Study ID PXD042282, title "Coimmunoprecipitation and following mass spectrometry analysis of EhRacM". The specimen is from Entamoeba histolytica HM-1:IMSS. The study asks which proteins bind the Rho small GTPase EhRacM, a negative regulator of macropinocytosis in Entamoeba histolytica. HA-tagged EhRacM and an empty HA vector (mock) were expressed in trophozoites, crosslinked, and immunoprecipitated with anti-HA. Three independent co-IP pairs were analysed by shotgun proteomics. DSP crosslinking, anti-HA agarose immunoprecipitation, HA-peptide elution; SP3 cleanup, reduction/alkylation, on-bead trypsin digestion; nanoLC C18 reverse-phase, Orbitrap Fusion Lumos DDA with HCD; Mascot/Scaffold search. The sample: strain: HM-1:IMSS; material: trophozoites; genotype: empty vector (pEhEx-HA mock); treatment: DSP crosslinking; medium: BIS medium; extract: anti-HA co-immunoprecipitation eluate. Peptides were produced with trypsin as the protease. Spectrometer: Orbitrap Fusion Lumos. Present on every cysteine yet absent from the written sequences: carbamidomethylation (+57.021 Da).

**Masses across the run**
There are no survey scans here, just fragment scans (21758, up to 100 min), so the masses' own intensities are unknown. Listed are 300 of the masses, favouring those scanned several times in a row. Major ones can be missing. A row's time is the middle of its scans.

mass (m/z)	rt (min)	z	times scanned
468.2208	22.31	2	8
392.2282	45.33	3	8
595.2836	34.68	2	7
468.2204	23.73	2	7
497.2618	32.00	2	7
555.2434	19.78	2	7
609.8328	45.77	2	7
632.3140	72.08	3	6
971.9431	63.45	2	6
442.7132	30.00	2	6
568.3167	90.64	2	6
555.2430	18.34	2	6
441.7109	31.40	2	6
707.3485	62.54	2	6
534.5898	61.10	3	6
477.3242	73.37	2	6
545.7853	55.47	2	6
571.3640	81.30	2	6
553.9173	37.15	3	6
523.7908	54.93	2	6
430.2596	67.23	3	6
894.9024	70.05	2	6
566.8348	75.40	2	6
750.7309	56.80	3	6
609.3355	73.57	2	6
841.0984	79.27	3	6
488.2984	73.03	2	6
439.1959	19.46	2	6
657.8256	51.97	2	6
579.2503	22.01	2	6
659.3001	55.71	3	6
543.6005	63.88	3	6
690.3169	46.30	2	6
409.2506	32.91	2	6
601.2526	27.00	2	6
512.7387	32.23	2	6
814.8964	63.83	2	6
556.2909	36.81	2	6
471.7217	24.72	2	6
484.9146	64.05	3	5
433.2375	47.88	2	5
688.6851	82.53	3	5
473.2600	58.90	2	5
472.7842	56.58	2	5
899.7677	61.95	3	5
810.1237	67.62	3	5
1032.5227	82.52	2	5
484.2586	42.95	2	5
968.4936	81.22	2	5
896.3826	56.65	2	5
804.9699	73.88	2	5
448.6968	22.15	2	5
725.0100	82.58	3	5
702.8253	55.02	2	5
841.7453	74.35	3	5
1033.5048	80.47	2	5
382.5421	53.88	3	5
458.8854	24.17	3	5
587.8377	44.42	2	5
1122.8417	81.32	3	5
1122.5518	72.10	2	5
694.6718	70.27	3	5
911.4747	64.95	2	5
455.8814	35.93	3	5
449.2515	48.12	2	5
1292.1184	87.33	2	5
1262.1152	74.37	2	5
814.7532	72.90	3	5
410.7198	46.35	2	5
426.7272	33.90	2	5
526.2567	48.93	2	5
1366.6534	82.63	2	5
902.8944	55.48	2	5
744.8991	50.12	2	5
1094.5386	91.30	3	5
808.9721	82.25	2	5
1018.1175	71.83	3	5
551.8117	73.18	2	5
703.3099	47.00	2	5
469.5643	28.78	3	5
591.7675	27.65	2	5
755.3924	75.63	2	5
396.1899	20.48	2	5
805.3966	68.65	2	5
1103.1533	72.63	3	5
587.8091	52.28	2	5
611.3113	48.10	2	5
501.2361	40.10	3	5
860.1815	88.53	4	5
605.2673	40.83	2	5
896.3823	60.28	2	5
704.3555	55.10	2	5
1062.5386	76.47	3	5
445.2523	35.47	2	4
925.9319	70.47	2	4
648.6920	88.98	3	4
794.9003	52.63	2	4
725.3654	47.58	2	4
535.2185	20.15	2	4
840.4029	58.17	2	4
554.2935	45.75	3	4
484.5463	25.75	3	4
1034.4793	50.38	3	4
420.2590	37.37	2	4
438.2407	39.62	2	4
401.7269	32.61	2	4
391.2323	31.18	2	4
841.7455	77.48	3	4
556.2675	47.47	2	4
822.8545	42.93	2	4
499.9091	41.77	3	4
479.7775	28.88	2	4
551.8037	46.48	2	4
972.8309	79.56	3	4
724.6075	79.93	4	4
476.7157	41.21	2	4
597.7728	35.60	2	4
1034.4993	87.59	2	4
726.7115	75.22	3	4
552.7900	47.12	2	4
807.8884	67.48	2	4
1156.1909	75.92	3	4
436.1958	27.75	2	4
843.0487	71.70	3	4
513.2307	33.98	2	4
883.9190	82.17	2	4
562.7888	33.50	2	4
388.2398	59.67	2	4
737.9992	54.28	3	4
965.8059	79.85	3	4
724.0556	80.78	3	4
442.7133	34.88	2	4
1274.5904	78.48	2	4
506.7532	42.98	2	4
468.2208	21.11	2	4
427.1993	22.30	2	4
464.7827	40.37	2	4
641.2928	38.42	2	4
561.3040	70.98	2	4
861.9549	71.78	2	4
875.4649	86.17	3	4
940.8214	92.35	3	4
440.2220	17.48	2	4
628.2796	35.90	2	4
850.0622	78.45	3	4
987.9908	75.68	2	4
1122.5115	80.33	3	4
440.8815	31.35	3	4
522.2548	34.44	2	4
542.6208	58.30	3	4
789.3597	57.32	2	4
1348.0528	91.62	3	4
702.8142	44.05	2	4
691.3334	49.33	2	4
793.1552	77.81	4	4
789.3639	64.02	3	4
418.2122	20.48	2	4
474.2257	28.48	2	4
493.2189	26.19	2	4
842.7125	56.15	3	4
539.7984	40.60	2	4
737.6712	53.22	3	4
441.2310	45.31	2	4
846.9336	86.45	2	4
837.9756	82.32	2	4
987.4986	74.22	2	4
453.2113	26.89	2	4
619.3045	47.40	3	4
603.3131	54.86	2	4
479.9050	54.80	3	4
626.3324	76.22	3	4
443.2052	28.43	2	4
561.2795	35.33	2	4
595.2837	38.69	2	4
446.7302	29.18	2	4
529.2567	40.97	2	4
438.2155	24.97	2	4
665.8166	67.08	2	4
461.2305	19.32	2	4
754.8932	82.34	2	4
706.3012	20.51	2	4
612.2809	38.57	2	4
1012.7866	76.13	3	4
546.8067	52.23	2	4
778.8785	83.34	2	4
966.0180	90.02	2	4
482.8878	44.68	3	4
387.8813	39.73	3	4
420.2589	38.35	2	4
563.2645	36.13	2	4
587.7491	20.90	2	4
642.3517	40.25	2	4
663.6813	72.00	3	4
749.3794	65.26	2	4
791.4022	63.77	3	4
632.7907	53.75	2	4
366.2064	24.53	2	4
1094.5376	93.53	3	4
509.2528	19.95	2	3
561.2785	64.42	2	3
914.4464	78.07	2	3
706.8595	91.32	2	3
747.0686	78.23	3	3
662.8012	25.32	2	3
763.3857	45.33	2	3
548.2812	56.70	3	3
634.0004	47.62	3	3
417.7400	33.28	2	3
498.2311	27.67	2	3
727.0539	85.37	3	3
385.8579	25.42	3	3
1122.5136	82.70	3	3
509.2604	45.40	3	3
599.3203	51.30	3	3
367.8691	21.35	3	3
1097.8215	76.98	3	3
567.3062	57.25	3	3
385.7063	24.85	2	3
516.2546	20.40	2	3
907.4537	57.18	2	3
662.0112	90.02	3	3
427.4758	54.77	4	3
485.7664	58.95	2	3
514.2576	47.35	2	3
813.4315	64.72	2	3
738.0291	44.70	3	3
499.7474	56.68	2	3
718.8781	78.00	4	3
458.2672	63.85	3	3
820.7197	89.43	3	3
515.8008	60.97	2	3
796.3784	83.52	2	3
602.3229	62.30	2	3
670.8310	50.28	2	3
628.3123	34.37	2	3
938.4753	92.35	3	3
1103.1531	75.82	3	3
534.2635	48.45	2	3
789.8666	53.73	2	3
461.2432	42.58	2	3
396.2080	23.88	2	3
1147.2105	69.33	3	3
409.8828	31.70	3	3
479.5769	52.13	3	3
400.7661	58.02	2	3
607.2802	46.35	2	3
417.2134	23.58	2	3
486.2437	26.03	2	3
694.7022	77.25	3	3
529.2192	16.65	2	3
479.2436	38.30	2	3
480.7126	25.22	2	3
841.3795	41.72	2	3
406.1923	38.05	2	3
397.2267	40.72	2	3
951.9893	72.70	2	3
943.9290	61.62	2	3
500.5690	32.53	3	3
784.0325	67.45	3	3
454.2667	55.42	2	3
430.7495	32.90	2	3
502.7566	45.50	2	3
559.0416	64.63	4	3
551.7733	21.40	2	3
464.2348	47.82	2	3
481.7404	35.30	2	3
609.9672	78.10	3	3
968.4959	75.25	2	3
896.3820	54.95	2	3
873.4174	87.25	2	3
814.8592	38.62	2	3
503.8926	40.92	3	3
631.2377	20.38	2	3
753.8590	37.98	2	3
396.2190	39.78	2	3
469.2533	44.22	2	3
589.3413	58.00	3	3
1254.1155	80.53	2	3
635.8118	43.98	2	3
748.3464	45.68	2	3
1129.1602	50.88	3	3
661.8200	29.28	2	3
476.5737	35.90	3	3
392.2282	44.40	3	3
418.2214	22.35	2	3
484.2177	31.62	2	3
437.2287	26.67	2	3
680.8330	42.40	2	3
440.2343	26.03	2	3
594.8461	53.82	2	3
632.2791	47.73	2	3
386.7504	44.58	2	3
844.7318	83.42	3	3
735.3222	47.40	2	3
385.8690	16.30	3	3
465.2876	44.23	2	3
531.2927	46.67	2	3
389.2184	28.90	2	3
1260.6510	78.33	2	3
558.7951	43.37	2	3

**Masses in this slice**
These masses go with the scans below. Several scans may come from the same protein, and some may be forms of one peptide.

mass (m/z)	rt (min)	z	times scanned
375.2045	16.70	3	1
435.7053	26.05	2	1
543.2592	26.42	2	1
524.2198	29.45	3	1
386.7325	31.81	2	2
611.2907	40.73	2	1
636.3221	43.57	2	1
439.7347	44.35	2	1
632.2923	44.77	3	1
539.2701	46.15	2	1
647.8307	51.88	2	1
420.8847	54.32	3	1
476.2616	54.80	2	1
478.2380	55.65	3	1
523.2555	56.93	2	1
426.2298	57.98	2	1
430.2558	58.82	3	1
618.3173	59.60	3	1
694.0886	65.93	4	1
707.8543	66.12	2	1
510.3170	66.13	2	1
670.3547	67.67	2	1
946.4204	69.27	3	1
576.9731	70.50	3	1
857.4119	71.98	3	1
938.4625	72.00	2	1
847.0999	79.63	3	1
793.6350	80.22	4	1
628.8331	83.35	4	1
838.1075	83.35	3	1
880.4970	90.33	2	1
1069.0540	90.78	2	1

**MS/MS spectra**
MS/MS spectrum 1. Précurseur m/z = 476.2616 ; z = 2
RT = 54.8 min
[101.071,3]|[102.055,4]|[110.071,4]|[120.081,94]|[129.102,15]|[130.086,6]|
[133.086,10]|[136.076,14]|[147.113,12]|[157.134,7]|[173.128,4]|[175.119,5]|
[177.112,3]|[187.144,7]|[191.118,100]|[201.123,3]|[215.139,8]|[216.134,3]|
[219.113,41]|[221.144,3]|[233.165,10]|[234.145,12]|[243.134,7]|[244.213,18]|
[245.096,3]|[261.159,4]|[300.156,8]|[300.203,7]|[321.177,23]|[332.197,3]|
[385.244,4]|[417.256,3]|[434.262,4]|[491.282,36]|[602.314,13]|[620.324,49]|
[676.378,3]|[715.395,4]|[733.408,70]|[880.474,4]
Labelled peaks: y1 (147.113); y2 (234.145); y3 (321.177); y4 (434.262); y5 (491.282); y6 (620.324); y7 (733.408); y8 (880.474); b2 (219.113); b3 (332.197); y1-H2O (129.102); y1-NH3 (130.086); y2-H2O (216.134); y6-H2O (602.314); y7-H2O (715.395); a2 (191.118); LS-CO internal (173.128); LS internal (201.123); LE-CO internal (215.139); FL-CO internal (233.165); LE internal (243.134); FL internal (261.159); LEG internal (300.156); imm(E) (102.055); imm(F) (120.081)
Putative peptide: AFLEGLSSK (secure, 99%)

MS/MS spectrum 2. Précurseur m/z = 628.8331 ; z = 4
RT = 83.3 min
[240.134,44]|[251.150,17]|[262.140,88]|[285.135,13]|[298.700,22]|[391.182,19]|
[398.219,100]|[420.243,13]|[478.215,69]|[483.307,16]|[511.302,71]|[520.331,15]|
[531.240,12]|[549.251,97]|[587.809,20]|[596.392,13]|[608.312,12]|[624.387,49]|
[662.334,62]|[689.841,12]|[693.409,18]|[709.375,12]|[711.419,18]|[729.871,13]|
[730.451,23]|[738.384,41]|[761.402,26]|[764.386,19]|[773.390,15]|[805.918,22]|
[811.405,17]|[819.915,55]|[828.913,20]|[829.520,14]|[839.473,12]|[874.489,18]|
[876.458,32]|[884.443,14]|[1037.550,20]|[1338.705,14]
Labelled peaks: y2 (262.140); y3 (391.182); y4 (478.215); y5 (549.251); y6 (662.334); y7 (761.402); y8 (874.489); y9 (1037.550); y10++ (587.809); y13++ (773.390); b3 (398.219); b4 (511.302); b5 (624.387); b6 (711.419); b7 (839.473); b7++ (420.243); b11 (1338.705); b12++ (738.384); b13++ (819.915); b14++ (876.458); y5-H2O (531.240); y13-H2O++ (764.386); y14-NH3++ (828.913); b6-H2O (693.409); b12-NH3++ (729.871); b13-NH3++ (811.405); a4 (483.307); a5 (596.392); HL internal (251.150); FH internal (285.135)
Putative peptide: LFHLLSQQEIEHYLVLASEKD (secure, 99%)

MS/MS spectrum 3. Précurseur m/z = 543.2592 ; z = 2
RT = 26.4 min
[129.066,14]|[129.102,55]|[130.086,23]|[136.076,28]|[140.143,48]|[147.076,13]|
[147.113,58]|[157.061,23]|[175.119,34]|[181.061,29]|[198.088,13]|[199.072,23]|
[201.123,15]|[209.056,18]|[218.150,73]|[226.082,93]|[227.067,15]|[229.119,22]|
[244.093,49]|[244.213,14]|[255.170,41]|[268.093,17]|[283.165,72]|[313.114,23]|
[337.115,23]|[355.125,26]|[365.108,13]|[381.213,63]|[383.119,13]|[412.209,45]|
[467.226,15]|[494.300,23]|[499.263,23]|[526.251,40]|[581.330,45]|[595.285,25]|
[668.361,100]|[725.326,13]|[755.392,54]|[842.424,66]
Labelled peaks: y1 (147.113); y2 (218.150); y3 (381.213); y4 (494.300); y5 (581.330); y6 (668.361); y7 (755.392); y8 (842.424); b2 (244.093); y1-H2O (129.102); y1-NH3 (130.086); y2-NH3 (201.123); b2-H2O (226.082); b2-NH3 (227.067); b3-H2O (313.114); imm(Y) (136.076)
Putative peptide: ENSSSSLYAK (secure, 99%)

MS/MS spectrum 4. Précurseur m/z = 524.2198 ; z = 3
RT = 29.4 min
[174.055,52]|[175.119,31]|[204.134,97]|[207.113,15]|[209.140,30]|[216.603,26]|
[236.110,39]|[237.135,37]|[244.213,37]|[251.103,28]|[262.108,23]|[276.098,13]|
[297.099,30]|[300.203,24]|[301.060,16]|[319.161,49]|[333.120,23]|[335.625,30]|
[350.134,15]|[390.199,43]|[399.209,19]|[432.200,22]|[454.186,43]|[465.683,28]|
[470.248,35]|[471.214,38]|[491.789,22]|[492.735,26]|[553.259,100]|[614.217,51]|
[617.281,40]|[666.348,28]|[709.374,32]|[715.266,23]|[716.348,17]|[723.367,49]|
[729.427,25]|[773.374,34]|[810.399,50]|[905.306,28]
Labelled peaks: y2 (204.134); y3 (319.161); y4 (390.199); y5 (553.259); y6 (666.348); y7 (723.367); y8 (810.399); b2 (237.135); b4 (454.186); b5 (614.217); b8 (905.306); a2 (209.140); YAD internal (350.134)
Putative peptide: HVGCCM(ox)SGIYADGK (secure, 99%)

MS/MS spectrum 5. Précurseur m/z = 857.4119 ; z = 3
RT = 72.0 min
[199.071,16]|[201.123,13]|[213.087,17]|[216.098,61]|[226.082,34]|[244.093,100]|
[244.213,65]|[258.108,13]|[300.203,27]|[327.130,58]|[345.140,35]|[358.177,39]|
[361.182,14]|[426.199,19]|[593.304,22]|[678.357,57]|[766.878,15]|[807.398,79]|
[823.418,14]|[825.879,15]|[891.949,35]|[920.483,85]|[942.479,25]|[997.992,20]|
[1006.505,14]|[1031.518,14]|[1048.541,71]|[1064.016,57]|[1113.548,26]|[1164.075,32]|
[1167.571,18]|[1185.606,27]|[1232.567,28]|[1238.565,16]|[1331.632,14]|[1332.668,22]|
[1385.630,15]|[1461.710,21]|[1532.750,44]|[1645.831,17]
Labelled peaks: y3 (361.182); y6 (678.357); y7 (807.398); y8 (920.483); y9 (1048.541); y10 (1185.606); y10++ (593.304); y11 (1332.668); y12 (1461.710); y13 (1532.750); y13++ (766.878); y14 (1645.831); y14++ (823.418); y15++ (891.949); y16++ (942.479); y17++ (1006.505); y18++ (1064.016); y19++ (1113.548); y20++ (1164.075); b2 (244.093); b3 (345.140); b11 (1238.565); b12 (1385.630); b14++ (825.879); y9-NH3 (1031.518); y17-NH3++ (997.992); b2-H2O (226.082); b3-H2O (327.130); b4-H2O (426.199); a2 (216.098); TV internal (201.123)
Putative peptide: NETVDQTHLAEFHQIEGFIADR (secure, 99%)

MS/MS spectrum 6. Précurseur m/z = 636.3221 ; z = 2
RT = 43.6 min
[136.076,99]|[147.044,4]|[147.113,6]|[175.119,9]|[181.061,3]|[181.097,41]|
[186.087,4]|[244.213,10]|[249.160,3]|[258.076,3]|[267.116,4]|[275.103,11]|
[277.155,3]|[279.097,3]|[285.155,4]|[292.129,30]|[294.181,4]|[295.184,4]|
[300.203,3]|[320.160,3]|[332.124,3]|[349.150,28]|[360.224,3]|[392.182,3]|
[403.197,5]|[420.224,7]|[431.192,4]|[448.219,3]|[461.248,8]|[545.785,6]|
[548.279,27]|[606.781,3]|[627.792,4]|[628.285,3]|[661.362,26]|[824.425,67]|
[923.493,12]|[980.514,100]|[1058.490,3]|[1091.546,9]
Labelled peaks: y1 (175.119); y4 (461.248); y5 (548.279); y6 (661.362); y7 (824.425); y8 (923.493); y9 (980.514); b2 (292.129); b3 (349.150); b4 (448.219); y10-NH3 (1091.546); y10-H2O++ (545.785); b2-NH3 (275.103); b3-NH3 (332.124); b4-NH3 (431.192); a4 (420.224); QG internal (186.087); YL-CO internal (249.160); YL internal (277.155); QGV internal (285.155); GVY internal (320.160); imm(Y) (136.076)
Putative peptide: YQGVYLSGTQR (secure, 99%)

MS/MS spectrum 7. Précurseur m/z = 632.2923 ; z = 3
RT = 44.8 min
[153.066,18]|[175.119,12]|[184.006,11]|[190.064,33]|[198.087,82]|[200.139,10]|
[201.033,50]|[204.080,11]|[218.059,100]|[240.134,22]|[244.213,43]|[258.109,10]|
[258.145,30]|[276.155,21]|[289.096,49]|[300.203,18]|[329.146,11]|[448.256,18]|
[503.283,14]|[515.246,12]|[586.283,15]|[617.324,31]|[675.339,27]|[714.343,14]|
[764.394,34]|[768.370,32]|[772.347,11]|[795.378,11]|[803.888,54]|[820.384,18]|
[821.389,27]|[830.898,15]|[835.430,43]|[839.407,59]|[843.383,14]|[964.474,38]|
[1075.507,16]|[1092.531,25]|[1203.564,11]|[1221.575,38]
Labelled peaks: y2 (276.155); y4 (503.283); y5 (617.324); y6 (764.394); y7 (835.430); y8 (964.474); y9 (1092.531); y10 (1221.575); y11++ (675.339); y13++ (768.370); y14++ (803.888); y15++ (839.407); b2 (218.059); b3 (289.096); y2-H2O (258.145); y9-NH3 (1075.507); y10-H2O (1203.564); y14-NH3++ (795.378); y15-NH3++ (830.898); a2 (190.064); EQ internal (258.109); QEA internal (329.146); EKEQ internal (515.246)
Putative peptide: GCAAGEKEQEAFNNLEK (secure, 99%)

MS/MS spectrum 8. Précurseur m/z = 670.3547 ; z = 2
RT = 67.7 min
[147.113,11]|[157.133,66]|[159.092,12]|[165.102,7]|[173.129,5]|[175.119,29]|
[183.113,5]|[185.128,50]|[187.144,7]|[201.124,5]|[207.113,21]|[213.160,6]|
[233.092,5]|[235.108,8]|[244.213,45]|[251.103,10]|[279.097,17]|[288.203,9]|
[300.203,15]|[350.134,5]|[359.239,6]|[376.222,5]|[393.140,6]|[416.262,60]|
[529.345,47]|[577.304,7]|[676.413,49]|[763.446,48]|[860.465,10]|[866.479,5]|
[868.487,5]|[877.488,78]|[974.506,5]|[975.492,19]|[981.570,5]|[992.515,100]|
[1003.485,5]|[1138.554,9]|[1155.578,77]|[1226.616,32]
Labelled peaks: y1 (175.119); y2 (288.203); y3 (359.239); y4 (416.262); y5 (529.345); y6 (676.413); y7 (763.446); y8 (877.488); y9 (992.515); y10 (1155.578); y11 (1226.616); b2 (185.128); y8-NH3 (860.465); y9-H2O (974.506); y9-NH3 (975.492); y10-NH3 (1138.554); a2 (157.133); AY-CO internal (207.113); AY internal (235.108); YD-CO internal (251.103); YD internal (279.097); AYD internal (350.134); YDN internal (393.140)
Putative peptide: LAYDNSFIGAIR (secure, 99%)

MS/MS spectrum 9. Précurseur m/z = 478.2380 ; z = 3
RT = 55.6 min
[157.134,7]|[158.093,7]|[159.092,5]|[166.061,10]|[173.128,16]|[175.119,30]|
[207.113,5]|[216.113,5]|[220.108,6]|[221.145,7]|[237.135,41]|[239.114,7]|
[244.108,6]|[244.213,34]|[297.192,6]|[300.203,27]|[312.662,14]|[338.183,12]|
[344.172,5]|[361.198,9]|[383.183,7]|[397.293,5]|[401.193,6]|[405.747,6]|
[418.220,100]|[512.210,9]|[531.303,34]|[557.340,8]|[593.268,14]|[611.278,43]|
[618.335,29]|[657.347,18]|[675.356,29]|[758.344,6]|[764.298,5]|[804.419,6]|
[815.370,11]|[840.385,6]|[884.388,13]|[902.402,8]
Labelled peaks: y1 (175.119); y2 (361.198); y3 (418.220); y4 (531.303); y5 (618.335); y6 (675.356); b2 (237.135); b3 (338.183); b6 (611.278); b7 (758.344); b8 (815.370); b9 (902.402); y1-NH3 (158.093); y2-NH3 (344.172); y3-NH3 (401.193); y6-H2O (657.347); y7-H2O (804.419); b6-H2O (593.268); b9-H2O (884.388); GW-CO internal (216.113); HT internal (239.114); GW internal (244.108); imm(W) (159.092)
Putative peptide: VHTTGDFGSIGWR (secure, 99%)

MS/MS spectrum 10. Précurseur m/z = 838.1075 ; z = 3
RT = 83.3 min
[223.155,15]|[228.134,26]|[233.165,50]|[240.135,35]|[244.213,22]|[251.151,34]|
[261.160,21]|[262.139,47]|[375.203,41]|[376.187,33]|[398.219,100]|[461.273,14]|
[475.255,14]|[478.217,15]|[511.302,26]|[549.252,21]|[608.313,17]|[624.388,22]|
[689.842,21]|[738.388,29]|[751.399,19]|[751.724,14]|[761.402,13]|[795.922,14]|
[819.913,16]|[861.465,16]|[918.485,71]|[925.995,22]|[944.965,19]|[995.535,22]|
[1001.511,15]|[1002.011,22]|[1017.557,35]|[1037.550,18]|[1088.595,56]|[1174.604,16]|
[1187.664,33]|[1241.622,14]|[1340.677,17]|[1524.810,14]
The same neutral mass as scan 2, at another charge and at about the same time. The peaks in common include scan 2's b5, b12++, b13++, y2, y4, y5, y7 and y9.
Labelled peaks: y2 (262.139); y4 (478.217); y5 (549.252); y7 (761.402); y9 (1037.550); y10 (1174.604); y16++ (944.965); y17++ (1001.511); b2 (261.160); b3 (398.219); b4 (511.302); b5 (624.388); b12++ (738.388); b13++ (819.913); b15++ (925.995); a2 (233.165); HL-CO internal (223.155); HL internal (251.151); y17++ M+1 (1002.011)
Putative peptide: LFHLLSQQEIEHYLVLASEKD (secure, 99%)
Probably mixed in: INFLVAVGGGSIIDATK [z=2] - b2 (228.134); b3 (375.203); y9 (861.465); y10 (918.485); y11 (1017.557); y12 (1088.595); y13 (1187.664)

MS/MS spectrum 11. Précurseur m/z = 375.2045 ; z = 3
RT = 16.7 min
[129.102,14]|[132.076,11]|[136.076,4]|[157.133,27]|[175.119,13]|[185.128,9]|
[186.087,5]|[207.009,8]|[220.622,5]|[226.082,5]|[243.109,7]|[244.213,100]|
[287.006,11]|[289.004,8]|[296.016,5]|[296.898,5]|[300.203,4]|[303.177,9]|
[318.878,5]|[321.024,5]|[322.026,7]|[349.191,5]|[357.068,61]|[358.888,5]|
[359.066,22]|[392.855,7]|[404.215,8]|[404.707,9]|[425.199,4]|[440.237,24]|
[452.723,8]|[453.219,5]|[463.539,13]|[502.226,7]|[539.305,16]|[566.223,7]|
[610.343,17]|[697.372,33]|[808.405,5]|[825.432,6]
Labelled peaks: y1 (175.119); y2 (303.177); y3 (440.237); y3++ (220.622); y4 (539.305); y5 (610.343); y6 (697.372); y6++ (349.191); y7 (825.432); b2 (185.128); y7-NH3 (808.405); y7-H2O++ (404.215); y7-NH3++ (404.707); a2 (157.133)
Putative peptide: LANQSAVHQR (secure, 99%)

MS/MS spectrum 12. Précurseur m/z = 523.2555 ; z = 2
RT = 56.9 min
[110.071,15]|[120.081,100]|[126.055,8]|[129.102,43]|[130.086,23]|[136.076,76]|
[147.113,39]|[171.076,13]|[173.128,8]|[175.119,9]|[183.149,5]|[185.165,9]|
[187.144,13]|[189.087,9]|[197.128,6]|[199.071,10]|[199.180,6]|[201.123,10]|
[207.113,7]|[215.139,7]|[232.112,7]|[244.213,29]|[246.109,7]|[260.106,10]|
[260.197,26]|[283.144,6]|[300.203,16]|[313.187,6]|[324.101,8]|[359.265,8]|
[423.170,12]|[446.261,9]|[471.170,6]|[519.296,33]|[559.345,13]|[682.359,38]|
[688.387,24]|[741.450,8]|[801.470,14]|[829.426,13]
Labelled peaks: y1 (147.113); y2 (260.197); y3 (359.265); y4 (519.296); y5 (682.359); y6 (829.426); y1-H2O (129.102); y1-NH3 (130.086); b2-H2O (199.071); a2 (189.087); CV-CO internal (232.112); CV internal (260.106); YC internal (324.101); YCV internal (423.170); FYC internal (471.170); imm(F) (120.081); imm(Y) (136.076)
Putative peptide: ESFYCVIK (secure, 99%)

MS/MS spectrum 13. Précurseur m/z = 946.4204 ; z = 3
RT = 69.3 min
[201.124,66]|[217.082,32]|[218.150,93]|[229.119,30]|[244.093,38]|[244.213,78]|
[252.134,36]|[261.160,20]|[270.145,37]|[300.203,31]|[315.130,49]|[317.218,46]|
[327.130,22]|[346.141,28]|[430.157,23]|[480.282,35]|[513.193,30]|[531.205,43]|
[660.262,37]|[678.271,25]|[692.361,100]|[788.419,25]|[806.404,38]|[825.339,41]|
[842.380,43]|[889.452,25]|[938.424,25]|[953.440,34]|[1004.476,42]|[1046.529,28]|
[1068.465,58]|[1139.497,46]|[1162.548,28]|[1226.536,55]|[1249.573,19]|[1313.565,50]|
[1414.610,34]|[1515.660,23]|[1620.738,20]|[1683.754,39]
Labelled peaks: y2 (218.150); y3 (317.218); y4 (480.282); y6 (692.361); y7 (806.404); y8 (953.440); y9 (1068.465); y10 (1139.497); y11 (1226.536); y12 (1313.565); y13 (1414.610); y14 (1515.660); y16 (1683.754); y16++ (842.380); b3 (315.130); b4 (430.157); b5 (531.205); b6 (678.271); b7 (825.339); b8 (938.424); y2-NH3 (201.124); y12-CH4SO (1249.573); b5-H2O (513.193); b6-H2O (660.262); DT internal (217.082); QD internal (244.093); PAT-H2O internal (252.134); FL internal (261.160); PAT internal (270.145); NPD internal (327.130)
Putative peptide: DAQDTFFLSEPATTSSADM(ox)NPDYVAK (secure, 99%)

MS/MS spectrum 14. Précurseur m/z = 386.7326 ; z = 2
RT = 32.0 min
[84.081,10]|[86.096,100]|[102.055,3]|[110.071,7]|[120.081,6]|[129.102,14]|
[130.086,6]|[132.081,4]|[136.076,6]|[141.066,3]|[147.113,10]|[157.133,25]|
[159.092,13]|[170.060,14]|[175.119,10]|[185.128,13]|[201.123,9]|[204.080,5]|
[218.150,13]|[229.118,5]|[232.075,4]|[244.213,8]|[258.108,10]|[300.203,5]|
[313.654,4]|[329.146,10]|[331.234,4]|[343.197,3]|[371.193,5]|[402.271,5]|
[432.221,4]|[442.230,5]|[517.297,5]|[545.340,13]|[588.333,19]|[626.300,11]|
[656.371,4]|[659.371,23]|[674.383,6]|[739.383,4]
Labelled peaks: y1 (147.113); y2 (218.150); y3 (331.234); y4 (402.271); y5 (517.297); y6 (588.333); y7 (659.371); b2 (185.128); b4 (371.193); b5 (442.230); y1-H2O (129.102); y1-NH3 (130.086); y2-NH3 (201.123); a2 (157.133); a4 (343.197); AAD internal (258.108); AADA internal (329.146); imm(K-NH3) (84.081); imm(L/I) (86.096)
Putative peptide: LAADAIAK (secure, 99%)

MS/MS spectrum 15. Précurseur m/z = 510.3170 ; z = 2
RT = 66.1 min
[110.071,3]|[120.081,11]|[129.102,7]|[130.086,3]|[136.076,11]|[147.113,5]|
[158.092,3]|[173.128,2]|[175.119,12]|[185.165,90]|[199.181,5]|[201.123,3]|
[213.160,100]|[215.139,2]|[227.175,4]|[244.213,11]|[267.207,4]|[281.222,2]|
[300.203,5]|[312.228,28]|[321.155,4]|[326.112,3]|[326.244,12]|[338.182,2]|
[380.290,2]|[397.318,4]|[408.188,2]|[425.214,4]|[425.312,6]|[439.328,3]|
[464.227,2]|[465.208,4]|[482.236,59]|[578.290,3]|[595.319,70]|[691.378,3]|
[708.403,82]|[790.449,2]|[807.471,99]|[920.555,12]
Labelled peaks: y1 (175.119); y2 (338.182); y3 (425.214); y4 (482.236); y5 (595.319); y6 (708.403); y7 (807.471); y8 (920.555); b2 (213.160); b3 (312.228); b4 (425.312); y1-NH3 (158.092); y2-NH3 (321.155); y3-NH3 (408.188); y4-H2O (464.227); y4-NH3 (465.208); y5-NH3 (578.290); y6-NH3 (691.378); y7-NH3 (790.449); a2 (185.165); a4 (397.318); LL-CO internal (199.181); LL internal (227.175); LVL internal (326.244); LVLL internal (439.328); imm(Y) (136.076)
Putative peptide: VLVLLGSYR (secure, 99%)

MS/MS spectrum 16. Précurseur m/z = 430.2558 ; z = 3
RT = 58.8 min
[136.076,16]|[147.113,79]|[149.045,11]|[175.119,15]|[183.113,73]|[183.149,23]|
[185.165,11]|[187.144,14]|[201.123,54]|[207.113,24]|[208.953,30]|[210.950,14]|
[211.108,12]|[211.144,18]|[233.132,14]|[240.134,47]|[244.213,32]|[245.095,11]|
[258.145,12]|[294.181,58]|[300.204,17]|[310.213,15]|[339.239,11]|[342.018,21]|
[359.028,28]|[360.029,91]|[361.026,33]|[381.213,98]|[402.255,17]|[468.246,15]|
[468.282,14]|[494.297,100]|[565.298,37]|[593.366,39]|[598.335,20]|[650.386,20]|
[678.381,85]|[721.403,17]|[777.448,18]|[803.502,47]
Labelled peaks: y1 (147.113); y2 (294.181); y3 (381.213); y4 (494.297); y5 (593.366); y7 (803.502); y7++ (402.255); b2-H2O (211.108); b4-H2O (468.246); b5-H2O (565.298); b6-H2O (678.381); b7-H2O (777.448); a2 (201.123); PL-CO internal (183.149); PL internal (211.144); EK-H2O internal (240.134); EK internal (258.145); PLV internal (310.213); KPL internal (339.239); EKPL internal (468.282)
Putative peptide: EVEKPLVLSFK (secure, 99%)

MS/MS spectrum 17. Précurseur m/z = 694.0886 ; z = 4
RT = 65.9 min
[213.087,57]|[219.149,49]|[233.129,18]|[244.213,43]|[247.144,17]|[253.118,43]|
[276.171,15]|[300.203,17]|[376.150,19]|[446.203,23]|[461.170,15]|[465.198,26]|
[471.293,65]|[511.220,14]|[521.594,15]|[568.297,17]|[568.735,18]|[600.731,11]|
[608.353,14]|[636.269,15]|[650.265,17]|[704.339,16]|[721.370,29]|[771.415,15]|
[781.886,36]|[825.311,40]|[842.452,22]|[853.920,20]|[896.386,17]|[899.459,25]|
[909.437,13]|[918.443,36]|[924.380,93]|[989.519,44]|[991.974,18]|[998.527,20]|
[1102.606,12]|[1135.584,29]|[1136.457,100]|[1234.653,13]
Labelled peaks: y5 (471.293); y6 (608.353); y7 (771.415); y8 (842.452); y9 (989.519); y10 (1102.606); y14++ (781.886); y14+++ (521.594); b2 (276.171); b6 (721.370); b6-NH3 (704.339); PAYN internal (446.203); EPSM(ox) internal (461.170)
Putative peptide: FKPAYNPYTEPSM(ox)EIFAYHPGLGK (probable, 90%)

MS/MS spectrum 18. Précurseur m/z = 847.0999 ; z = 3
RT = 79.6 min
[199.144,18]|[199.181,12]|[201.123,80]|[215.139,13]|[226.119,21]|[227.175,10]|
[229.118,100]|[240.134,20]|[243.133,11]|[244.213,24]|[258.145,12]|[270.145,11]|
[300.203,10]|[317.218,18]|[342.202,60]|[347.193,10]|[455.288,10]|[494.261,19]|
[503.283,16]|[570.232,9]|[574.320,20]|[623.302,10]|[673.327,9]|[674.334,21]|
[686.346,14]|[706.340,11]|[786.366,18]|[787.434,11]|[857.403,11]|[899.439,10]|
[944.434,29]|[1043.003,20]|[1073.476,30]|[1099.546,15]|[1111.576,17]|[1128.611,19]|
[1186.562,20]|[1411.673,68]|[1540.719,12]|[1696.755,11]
Labelled peaks: y3 (347.193); y4 (494.261); y5 (623.302); y6 (786.366); y7 (857.403); y8 (944.434); y9 (1073.476); y10 (1186.562); y12 (1411.673); y12++ (706.340); y13 (1540.719); y15++ (899.439); y18++ (1043.003); y19++ (1099.546); b2 (229.118); b3 (342.202); b4 (455.288); b10 (1128.611); y2-H2O (258.145); a2 (201.123); LI-CO internal (199.181); LE-CO internal (215.139); PQ internal (226.119); LI internal (227.175); LE internal (243.133)
Putative peptide: DLILSSLEKEPQIESAYEFAEK (secure, 99%)

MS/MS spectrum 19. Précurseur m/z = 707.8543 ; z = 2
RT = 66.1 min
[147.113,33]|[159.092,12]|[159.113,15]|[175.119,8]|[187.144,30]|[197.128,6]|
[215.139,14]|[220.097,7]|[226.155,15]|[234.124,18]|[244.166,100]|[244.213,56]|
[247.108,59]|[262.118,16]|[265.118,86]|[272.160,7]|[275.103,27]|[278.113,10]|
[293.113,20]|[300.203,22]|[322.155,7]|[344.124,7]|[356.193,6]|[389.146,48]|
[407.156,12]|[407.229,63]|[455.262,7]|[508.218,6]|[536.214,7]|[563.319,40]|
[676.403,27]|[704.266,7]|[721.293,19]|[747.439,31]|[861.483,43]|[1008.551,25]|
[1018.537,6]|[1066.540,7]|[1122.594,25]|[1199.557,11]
Labelled peaks: y1 (147.113); y2 (244.166); y3 (407.229); y5 (563.319); y6 (676.403); y7 (747.439); y8 (861.483); y9 (1008.551); y10 (1122.594); b2 (293.113); b3 (407.156); y2-H2O (226.155); b2-H2O (275.103); b3-H2O (389.146); b4-H2O (536.214); b6-H2O (721.293); a2 (265.118); NF-CO internal (234.124); NF internal (262.118); YN internal (278.113); NALG internal (356.193)
Putative peptide: EYNFNALGVYPK (secure, 99%)

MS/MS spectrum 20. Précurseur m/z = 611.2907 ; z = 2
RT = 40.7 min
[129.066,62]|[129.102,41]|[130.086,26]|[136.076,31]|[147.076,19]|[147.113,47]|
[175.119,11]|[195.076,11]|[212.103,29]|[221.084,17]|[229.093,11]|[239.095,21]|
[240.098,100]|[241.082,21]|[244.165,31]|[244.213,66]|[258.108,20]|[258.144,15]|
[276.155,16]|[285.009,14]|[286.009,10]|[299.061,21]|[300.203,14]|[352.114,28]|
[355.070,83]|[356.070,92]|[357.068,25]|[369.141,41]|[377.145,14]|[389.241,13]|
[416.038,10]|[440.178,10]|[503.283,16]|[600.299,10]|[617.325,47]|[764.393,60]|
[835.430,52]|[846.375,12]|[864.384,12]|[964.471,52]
Against scan 7, this peptide measures about 673.29 Da lighter. The peaks in common include scan 7's y2, y4, y5, y6, y7 and y8.
Labelled peaks: y1 (147.113); y2 (276.155); y3 (389.241); y4 (503.283); y5 (617.325); y6 (764.393); y7 (835.430); y8 (964.471); b2 (258.108); y1-H2O (129.102); y1-NH3 (130.086); y2-H2O (258.144); y5-NH3 (600.299); b2-H2O (240.098); b2-NH3 (241.082); b3-H2O (369.141); b4-H2O (440.178); NN internal (229.093)
Putative peptide: EQEAFNNLEK (secure, 99%)

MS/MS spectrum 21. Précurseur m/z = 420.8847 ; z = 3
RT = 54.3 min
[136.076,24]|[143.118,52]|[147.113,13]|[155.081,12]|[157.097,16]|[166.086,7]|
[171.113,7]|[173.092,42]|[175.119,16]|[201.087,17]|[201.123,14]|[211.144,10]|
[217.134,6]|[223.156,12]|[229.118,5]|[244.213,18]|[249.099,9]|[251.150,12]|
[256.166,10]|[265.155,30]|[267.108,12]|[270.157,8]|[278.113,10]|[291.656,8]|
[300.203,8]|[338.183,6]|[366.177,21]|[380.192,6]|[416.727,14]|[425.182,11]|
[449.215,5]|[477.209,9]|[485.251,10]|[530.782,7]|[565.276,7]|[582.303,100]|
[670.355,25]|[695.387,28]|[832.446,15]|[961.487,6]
Labelled peaks: y1 (175.119); y2 (338.183); y3 (485.251); y4 (582.303); y4++ (291.656); y5 (695.387); y6 (832.446); y6++ (416.727); y7 (961.487); y8++ (530.782); b2 (201.087); y4-NH3 (565.276); a2 (173.092); EV-CO internal (201.123); LP internal (211.144); HL-CO internal (223.156); EV internal (229.118); EH-H2O internal (249.099); HL internal (251.150); EH internal (267.108); VEH internal (366.177); EHL internal (380.192); imm(Y) (136.076)
Putative peptide: AEVEHLPFYR (secure, 99%)

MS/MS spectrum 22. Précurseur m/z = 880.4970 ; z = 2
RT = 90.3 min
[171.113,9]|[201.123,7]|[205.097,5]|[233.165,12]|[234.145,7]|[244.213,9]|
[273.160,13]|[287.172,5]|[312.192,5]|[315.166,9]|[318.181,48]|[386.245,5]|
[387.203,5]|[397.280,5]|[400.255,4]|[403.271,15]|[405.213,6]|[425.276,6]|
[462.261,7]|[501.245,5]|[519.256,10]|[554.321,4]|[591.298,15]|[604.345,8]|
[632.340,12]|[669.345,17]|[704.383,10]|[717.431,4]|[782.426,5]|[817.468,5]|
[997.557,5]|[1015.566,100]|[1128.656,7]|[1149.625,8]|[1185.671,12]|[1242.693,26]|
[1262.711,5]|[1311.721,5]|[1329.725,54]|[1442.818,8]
Labelled peaks: y2 (234.145); y4 (462.261); y5 (591.298); y6 (704.383); y7 (817.468); y9 (1015.566); y10 (1128.656); y11 (1185.671); y12 (1242.693); y13 (1329.725); y14 (1442.818); b2 (171.113); b3 (318.181); b7 (632.340); y9-H2O (997.557); y13-H2O (1311.721); a7 (604.345); IS internal (201.123); GF internal (205.097); IPT internal (312.192); ISGG internal (315.166); GFIS internal (405.213); IPTL internal (425.276); PTLIE internal (554.321); PTLIED internal (669.345)
Putative peptide: IGFISGGIPTLIEDLSK (secure, 99%)

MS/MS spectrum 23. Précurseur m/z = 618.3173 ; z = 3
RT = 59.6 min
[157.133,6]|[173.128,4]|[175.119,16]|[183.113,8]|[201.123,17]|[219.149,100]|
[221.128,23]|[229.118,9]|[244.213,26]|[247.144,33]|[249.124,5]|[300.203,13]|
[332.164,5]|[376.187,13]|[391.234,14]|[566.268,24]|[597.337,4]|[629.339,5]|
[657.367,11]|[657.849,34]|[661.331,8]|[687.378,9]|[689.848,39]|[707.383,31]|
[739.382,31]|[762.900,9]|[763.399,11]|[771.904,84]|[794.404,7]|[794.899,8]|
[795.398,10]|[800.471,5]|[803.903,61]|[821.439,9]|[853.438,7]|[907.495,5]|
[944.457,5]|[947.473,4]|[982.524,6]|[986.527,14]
Labelled peaks: y1 (175.119); y5 (661.331); y12++ (689.848); y13++ (739.382); y14++ (803.903); y15++ (853.438); b2 (247.144); b3 (376.187); y5-CH4SO (597.337); y7-NH3 (947.473); y12-CH4SO++ (657.849); y13-CH4SO++ (707.383); y14-CH4SO++ (771.904); y14-H2O++ (794.899); y14-NH3++ (795.398); y15-CH4SO++ (821.439); a2 (219.149); VE-CO internal (201.123); VE internal (229.118)
Putative peptide: FVEVGNSGVFRPEM(ox)LR (probable, 90%)

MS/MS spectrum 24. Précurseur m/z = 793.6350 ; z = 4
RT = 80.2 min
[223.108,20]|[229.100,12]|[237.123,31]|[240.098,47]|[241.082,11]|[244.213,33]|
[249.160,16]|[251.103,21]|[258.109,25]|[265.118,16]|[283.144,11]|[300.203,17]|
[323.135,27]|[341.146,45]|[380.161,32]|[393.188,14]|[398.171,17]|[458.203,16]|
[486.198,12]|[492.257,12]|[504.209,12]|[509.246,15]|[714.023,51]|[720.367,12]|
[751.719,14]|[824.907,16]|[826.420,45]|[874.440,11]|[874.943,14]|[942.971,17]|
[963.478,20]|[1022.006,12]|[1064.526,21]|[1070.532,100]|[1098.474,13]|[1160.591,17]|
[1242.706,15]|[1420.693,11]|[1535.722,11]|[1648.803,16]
Labelled peaks: y5 (509.246); y8 (826.420); y9 (963.478); y10 (1064.526); y13 (1420.693); y14 (1535.722); y15 (1648.803); y15++ (824.907); y16++ (874.440); y17++ (942.971); y19++ (1022.006); y20++ (1070.532); y20+++ (714.023); y21+++ (751.719); b2 (258.109); b2-H2O (240.098); b2-NH3 (241.082); b3-H2O (341.146); b4-H2O (504.209); SY-CO internal (223.108); TY-CO internal (237.123); SY internal (251.103); TY internal (265.118); YFS-H2O internal (380.161); PSAH internal (393.188); YFS internal (398.171); PSAHV internal (492.257); y16++ M+1 (874.943)
Putative peptide: EQTYFSYLPSAHVLDQEVTHGFIYGGGR (probable, 90%)

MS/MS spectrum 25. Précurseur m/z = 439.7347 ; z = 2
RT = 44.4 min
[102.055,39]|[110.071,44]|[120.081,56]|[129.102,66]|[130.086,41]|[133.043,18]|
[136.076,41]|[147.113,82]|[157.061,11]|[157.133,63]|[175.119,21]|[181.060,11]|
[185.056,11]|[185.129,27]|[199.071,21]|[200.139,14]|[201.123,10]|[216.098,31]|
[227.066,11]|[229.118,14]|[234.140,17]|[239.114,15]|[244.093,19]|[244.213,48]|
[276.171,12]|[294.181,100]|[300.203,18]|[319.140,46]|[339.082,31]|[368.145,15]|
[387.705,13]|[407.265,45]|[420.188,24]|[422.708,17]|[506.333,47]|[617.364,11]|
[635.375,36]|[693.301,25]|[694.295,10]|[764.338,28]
Labelled peaks: y1 (147.113); y2 (294.181); y3 (407.265); y4 (506.333); y5 (635.375); b2 (244.093); y1-H2O (129.102); y1-NH3 (130.086); y2-H2O (276.171); y5-H2O (617.364); b2-NH3 (227.066); a2 (216.098); imm(E) (102.055); imm(F) (120.081)
Putative peptide: NEEVIFK (secure, 99%)

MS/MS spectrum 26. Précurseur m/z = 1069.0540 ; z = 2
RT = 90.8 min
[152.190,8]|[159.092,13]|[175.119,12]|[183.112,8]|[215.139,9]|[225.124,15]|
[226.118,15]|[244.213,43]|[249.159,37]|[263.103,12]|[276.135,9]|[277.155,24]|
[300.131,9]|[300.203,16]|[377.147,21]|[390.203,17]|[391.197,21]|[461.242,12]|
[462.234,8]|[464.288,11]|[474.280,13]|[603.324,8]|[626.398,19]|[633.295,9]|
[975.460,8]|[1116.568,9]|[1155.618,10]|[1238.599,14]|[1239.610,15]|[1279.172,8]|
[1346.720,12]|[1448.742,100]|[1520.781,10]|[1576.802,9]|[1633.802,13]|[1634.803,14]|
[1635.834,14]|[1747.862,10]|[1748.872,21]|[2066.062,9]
Labelled peaks: y1 (175.119); y3 (474.280); y4 (603.324); y9 (1238.599); y11 (1448.742); y13 (1576.802); y14 (1633.802); y15 (1747.862); b2 (277.155); a2 (249.159); GAP internal (226.118); NGGA internal (300.131); imm(W) (159.092); y9 M+1 (1239.610); y14 M+1 (1634.803)
Putative peptide: YILNGGAPLTEELYEWLR (secure, 99%)

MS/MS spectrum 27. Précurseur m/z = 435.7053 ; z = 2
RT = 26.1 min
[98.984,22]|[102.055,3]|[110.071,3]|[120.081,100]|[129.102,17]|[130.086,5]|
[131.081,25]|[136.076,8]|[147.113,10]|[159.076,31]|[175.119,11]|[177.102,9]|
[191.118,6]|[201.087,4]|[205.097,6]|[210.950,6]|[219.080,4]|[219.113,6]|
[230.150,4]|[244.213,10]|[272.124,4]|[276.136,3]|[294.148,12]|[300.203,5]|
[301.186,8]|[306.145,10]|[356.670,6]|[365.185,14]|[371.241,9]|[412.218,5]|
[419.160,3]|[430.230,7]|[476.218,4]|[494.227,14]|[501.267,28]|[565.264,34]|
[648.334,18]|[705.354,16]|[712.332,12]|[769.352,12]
Labelled peaks: y1 (147.113); y2 (294.148); y3 (365.185); y4 (494.227); y5 (565.264); y6 (712.332); y6++ (356.670); y7 (769.352); b2 (159.076); b3 (306.145); y1-H2O (129.102); y1-NH3 (130.086); y2-CH4SO (230.150); y2-H2O (276.136); y3-CH4SO (301.186); y4-CH4SO (430.230); y4-H2O (476.218); y5-CH4SO (501.267); y6-CH4SO (648.334); y7-CH4SO (705.354); a2 (131.081); GF-CO internal (177.102); FA-CO internal (191.118); AE internal (201.087); GF internal (205.097); AM(ox) internal (219.080); FA internal (219.113); AEA internal (272.124); AEAM(ox) internal (419.160); imm(E) (102.055); imm(F) (120.081)
Putative peptide: TGFAEAM(ox)K (secure, 99%)

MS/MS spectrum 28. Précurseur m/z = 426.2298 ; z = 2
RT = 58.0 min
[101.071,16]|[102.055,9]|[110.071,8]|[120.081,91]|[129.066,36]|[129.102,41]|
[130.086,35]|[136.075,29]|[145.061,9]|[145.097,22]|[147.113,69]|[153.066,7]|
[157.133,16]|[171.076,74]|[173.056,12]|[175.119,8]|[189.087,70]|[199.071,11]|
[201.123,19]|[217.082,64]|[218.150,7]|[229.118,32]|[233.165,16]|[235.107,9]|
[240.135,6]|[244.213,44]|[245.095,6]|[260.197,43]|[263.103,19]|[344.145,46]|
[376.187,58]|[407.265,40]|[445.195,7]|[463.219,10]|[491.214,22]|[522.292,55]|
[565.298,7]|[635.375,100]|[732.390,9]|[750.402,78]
Labelled peaks: y1 (147.113); y2 (260.197); y3 (407.265); y4 (522.292); y5 (635.375); y6 (750.402); b2 (217.082); b4 (445.195); y1-H2O (129.102); y1-NH3 (130.086); y6-H2O (732.390); b2-H2O (199.071); a2 (189.087); DL-CO internal (201.123); DL internal (229.118); DF-CO internal (235.107); DF internal (263.103); DLD internal (344.145); LDF internal (376.187); DLDF internal (491.214); imm(F) (120.081)
Putative peptide: TDLDFIK (secure, 99%)

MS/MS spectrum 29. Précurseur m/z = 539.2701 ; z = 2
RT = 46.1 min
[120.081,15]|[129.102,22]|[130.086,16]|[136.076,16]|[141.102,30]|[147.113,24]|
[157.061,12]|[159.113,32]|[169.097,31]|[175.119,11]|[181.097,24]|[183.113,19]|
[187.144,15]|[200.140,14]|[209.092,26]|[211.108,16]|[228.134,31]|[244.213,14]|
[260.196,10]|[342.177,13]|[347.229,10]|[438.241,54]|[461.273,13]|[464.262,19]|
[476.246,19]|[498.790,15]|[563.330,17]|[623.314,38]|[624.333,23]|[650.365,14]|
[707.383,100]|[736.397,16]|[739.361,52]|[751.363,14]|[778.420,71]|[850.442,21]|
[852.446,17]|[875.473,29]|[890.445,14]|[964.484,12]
Labelled peaks: y1 (175.119); y4 (464.262); y5 (563.330); y6 (650.365); y7 (707.383); y8 (778.420); y9 (875.473); y9++ (438.241); imm(F) (120.081)
Putative peptide: SDPAGSVAAFR (secure, 99%)
Probably mixed in: LNNLFNNTK [z=2] - y1 (147.113); b2 (228.134); b3 (342.177); y4 (476.246); y5 (623.314); y6 (736.397); y7 (850.442); y8 (964.484)

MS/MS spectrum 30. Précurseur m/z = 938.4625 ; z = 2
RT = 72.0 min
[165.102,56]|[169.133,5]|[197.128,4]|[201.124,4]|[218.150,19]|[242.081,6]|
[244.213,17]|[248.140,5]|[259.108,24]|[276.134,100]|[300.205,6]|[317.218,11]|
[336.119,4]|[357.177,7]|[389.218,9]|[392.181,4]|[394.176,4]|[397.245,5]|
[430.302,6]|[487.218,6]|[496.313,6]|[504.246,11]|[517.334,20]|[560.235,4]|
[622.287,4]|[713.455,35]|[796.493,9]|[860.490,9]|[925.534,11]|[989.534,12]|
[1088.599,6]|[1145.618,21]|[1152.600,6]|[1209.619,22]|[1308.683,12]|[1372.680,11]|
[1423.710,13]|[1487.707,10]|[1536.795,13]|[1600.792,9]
Labelled peaks: y2 (218.150); y3 (317.218); y4 (430.302); y5 (517.334); y7 (713.455); y8 (860.490); y9 (989.534); y10 (1152.600); y11 (1209.619); y12 (1372.680); y13 (1487.707); y14 (1600.792); b2 (276.134); b3 (389.218); b4 (504.246); y2-NH3 (201.124); y8-CH4SO (796.493); y9-CH4SO (925.534); y10-CH4SO (1088.599); y11-CH4SO (1145.618); y12-CH4SO (1308.683); y13-CH4SO (1423.710); y14-CH4SO (1536.795); b2-NH3 (259.108); b4-NH3 (487.218); a2 (248.140); PV-CO internal (169.133); PV internal (197.128); DYG internal (336.119); QLD internal (357.177); LDY internal (392.181); PVSL internal (397.245); PVSLV internal (496.313)
Putative peptide: FQLDYGYEM(ox)PVSLVAK (secure, 99%)

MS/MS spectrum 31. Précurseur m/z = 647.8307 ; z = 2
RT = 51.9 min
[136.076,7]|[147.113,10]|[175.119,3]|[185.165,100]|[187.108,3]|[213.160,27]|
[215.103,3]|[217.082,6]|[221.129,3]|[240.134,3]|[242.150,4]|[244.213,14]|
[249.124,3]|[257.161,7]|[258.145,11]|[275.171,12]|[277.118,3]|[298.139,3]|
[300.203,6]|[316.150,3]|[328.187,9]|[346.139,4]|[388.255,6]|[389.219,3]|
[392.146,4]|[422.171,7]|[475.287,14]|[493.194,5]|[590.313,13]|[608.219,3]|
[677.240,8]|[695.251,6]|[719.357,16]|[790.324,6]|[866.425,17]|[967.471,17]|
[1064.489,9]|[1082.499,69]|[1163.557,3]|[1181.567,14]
Labelled peaks: y1 (147.113); y2 (275.171); y3 (388.255); y4 (475.287); y5 (590.313); y6 (719.357); y7 (866.425); y8 (967.471); y9 (1082.499); y10 (1181.567); b2 (213.160); b3 (328.187); y2-H2O (257.161); y2-NH3 (258.145); y9-H2O (1064.489); y10-H2O (1163.557); a2 (185.165); VD-CO internal (187.108); VD internal (215.103); DT internal (217.082); TF-CO internal (221.129); IQ internal (242.150); TF internal (249.124); FE internal (277.118); VDT-H2O internal (298.139); VDT internal (316.150); FED internal (392.146); DTFE internal (493.194)
Putative peptide: IVDTFEDSIQK (secure, 99%)

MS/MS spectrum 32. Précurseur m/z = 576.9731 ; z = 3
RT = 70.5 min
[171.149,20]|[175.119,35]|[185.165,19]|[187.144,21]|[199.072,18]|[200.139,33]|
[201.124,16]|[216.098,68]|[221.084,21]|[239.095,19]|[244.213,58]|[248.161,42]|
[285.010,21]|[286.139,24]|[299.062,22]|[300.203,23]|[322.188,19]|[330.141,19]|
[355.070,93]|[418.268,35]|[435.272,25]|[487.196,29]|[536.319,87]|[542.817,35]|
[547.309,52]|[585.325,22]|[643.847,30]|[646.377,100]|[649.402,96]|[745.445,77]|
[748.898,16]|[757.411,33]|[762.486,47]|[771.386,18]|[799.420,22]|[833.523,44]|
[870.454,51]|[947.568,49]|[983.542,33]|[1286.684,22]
Labelled peaks: y1 (175.119); y2 (322.188); y3 (435.272); y4 (536.319); y5 (649.402); y6 (762.486); y7 (833.523); y8 (947.568); y9++ (542.817); y11 (1286.684); y11++ (643.847); y13++ (757.411); b2 (216.098); b3 (330.141); y13-NH3++ (748.898); b2-NH3 (199.072); IS internal (201.124)
Putative peptide: TNNISDHNALLTIFR (secure, 99%)
Probably mixed in: LKEDVVDALVVEGITK [z=3] - y2 (248.161); y4 (418.268); y5 (547.309); b5 (585.325); y6 (646.377); y7 (745.445); b7 (799.420); b8 (870.454); b9 (983.542)

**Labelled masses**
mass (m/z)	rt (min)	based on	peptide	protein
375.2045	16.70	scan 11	LANQSAVHQR	4-methyl-5(B-hydroxyethyl)-thiazol monophosphate biosynthesis enzyme, putative (C4M1U6)
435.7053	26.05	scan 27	TGFAEAM(ox)K	phenylalanine--tRNA ligase (C4M538)
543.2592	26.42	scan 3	ENSSSSLYAK	Iron-sulfur flavoprotein, putative (C4M023)
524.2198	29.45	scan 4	HVGCCM(ox)SGIYADGK	Proteasome subunit alpha type (C4LSB1)
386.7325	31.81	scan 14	LAADAIAK	phenylalanine--tRNA ligase (C4M538)
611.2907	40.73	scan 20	EQEAFNNLEK	Proteasome subunit alpha type (C4LSB1)
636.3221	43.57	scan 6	YQGVYLSGTQR	Iron-sulfur flavoprotein, putative (C4M023)
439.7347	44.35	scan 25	NEEVIFK	phenylalanine--tRNA ligase (C4M538)
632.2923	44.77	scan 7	GCAAGEKEQEAFNNLEK	Proteasome subunit alpha type (C4LSB1)
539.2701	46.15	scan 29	SDPAGSVAAFR	Proteasome subunit alpha type (C4LSB1)
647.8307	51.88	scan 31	IVDTFEDSIQK	phenylalanine--tRNA ligase (C4M538)
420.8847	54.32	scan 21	AEVEHLPFYR	phenylalanine--tRNA ligase (C4M538)
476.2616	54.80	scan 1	AFLEGLSSK	Iron-sulfur flavoprotein, putative (C4M023)
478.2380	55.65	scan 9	VHTTGDFGSIGWR	phenylalanine--tRNA ligase (C4M538)
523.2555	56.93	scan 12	ESFYCVIK	Iron-sulfur flavoprotein, putative (C4M023)
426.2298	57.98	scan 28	TDLDFIK	phenylalanine--tRNA ligase (C4M538)
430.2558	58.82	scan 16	EVEKPLVLSFK	4-methyl-5(B-hydroxyethyl)-thiazol monophosphate biosynthesis enzyme, putative (C4M1U6)
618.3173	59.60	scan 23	FVEVGNSGVFRPEM(ox)LR	phenylalanine--tRNA ligase (C4M538)
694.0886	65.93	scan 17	FKPAYNPYTEPSM(ox)EIFAYHPGLGK	phenylalanine--tRNA ligase (C4M538)
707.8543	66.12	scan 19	EYNFNALGVYPK	phenylalanine--tRNA ligase (C4M538)
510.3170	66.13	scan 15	VLVLLGSYR	Iron-sulfur flavoprotein, putative (C4M023)
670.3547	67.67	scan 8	LAYDNSFIGAIR	phenylalanine--tRNA ligase (C4M538)
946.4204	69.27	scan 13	DAQDTFFLSEPATTSSADM(ox)NPDYVAK	phenylalanine--tRNA ligase (C4M538)
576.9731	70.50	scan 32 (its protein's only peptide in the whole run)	TNNISDHNALLTIFR	Serine/threonine-protein kinase, putative (C4LSZ0) (rests on one peptide)
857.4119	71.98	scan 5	NETVDQTHLAEFHQIEGFIADR	phenylalanine--tRNA ligase (C4M538)
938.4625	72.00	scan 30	FQLDYGYEM(ox)PVSLVAK	Proteasome subunit alpha type (C4LSB1)
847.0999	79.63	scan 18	DLILSSLEKEPQIESAYEFAEK	phenylalanine--tRNA ligase (C4M538)
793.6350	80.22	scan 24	EQTYFSYLPSAHVLDQEVTHGFIYGGGR	Long-chain-fatty-acid--CoA ligase, putative (C4M7S1)
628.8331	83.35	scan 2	LFHLLSQQEIEHYLVLASEKD	Proteasome subunit alpha type (C4LSB1)
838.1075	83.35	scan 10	LFHLLSQQEIEHYLVLASEKD	Proteasome subunit alpha type (C4LSB1)
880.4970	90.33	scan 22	IGFISGGIPTLIEDLSK	Long-chain-fatty-acid--CoA ligase, putative (C4M7S1)
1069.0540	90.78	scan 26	YILNGGAPLTEELYEWLR	Long-chain-fatty-acid--CoA ligase, putative (C4M7S1)

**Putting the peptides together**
- Scans 1, 3, 6, 12 and 15: 5 peptides of Iron-sulfur flavoprotein, putative (EHI_134740, C4M023). These scans cover residues 5-32, 60-67 and 161-171 of its 194 residues.
- Scans 2, 4, 7, 10, 20, 29 and 30: 6 peptides of Proteasome subunit alpha type (EHI_153190, C4LSB1). These scans cover residues 72-85, 98-113, 151-178 and 222-242 of its 242 residues.
- Scans 5, 8, 9, 13, 14, 17, 18, 19, 21, 23, 25, 27, 28 and 31: 14 peptides of phenylalanine--tRNA ligase (EHI_078230, C4M538). These scans cover residues 5-26, 29-40, 89-106, 120-130, 144-150, 198-209, 261-286, 290-302, 330-337, 355-376, 401-440 and 478-484 of its 493 residues.
- Scans 11 and 16: 2 peptides of 4-methyl-5(B-hydroxyethyl)-thiazol monophosphate biosynthesis enzyme, putative (EHI_027600, C4M1U6). These scans cover residues 129-138 and 173-183 of its 184 residues.
- Scans 22, 24 and 26: 3 peptides of Long-chain-fatty-acid--CoA ligase, putative (EHI_079300, C4M7S1). These scans cover residues 260-304 and 378-395 of its 658 residues.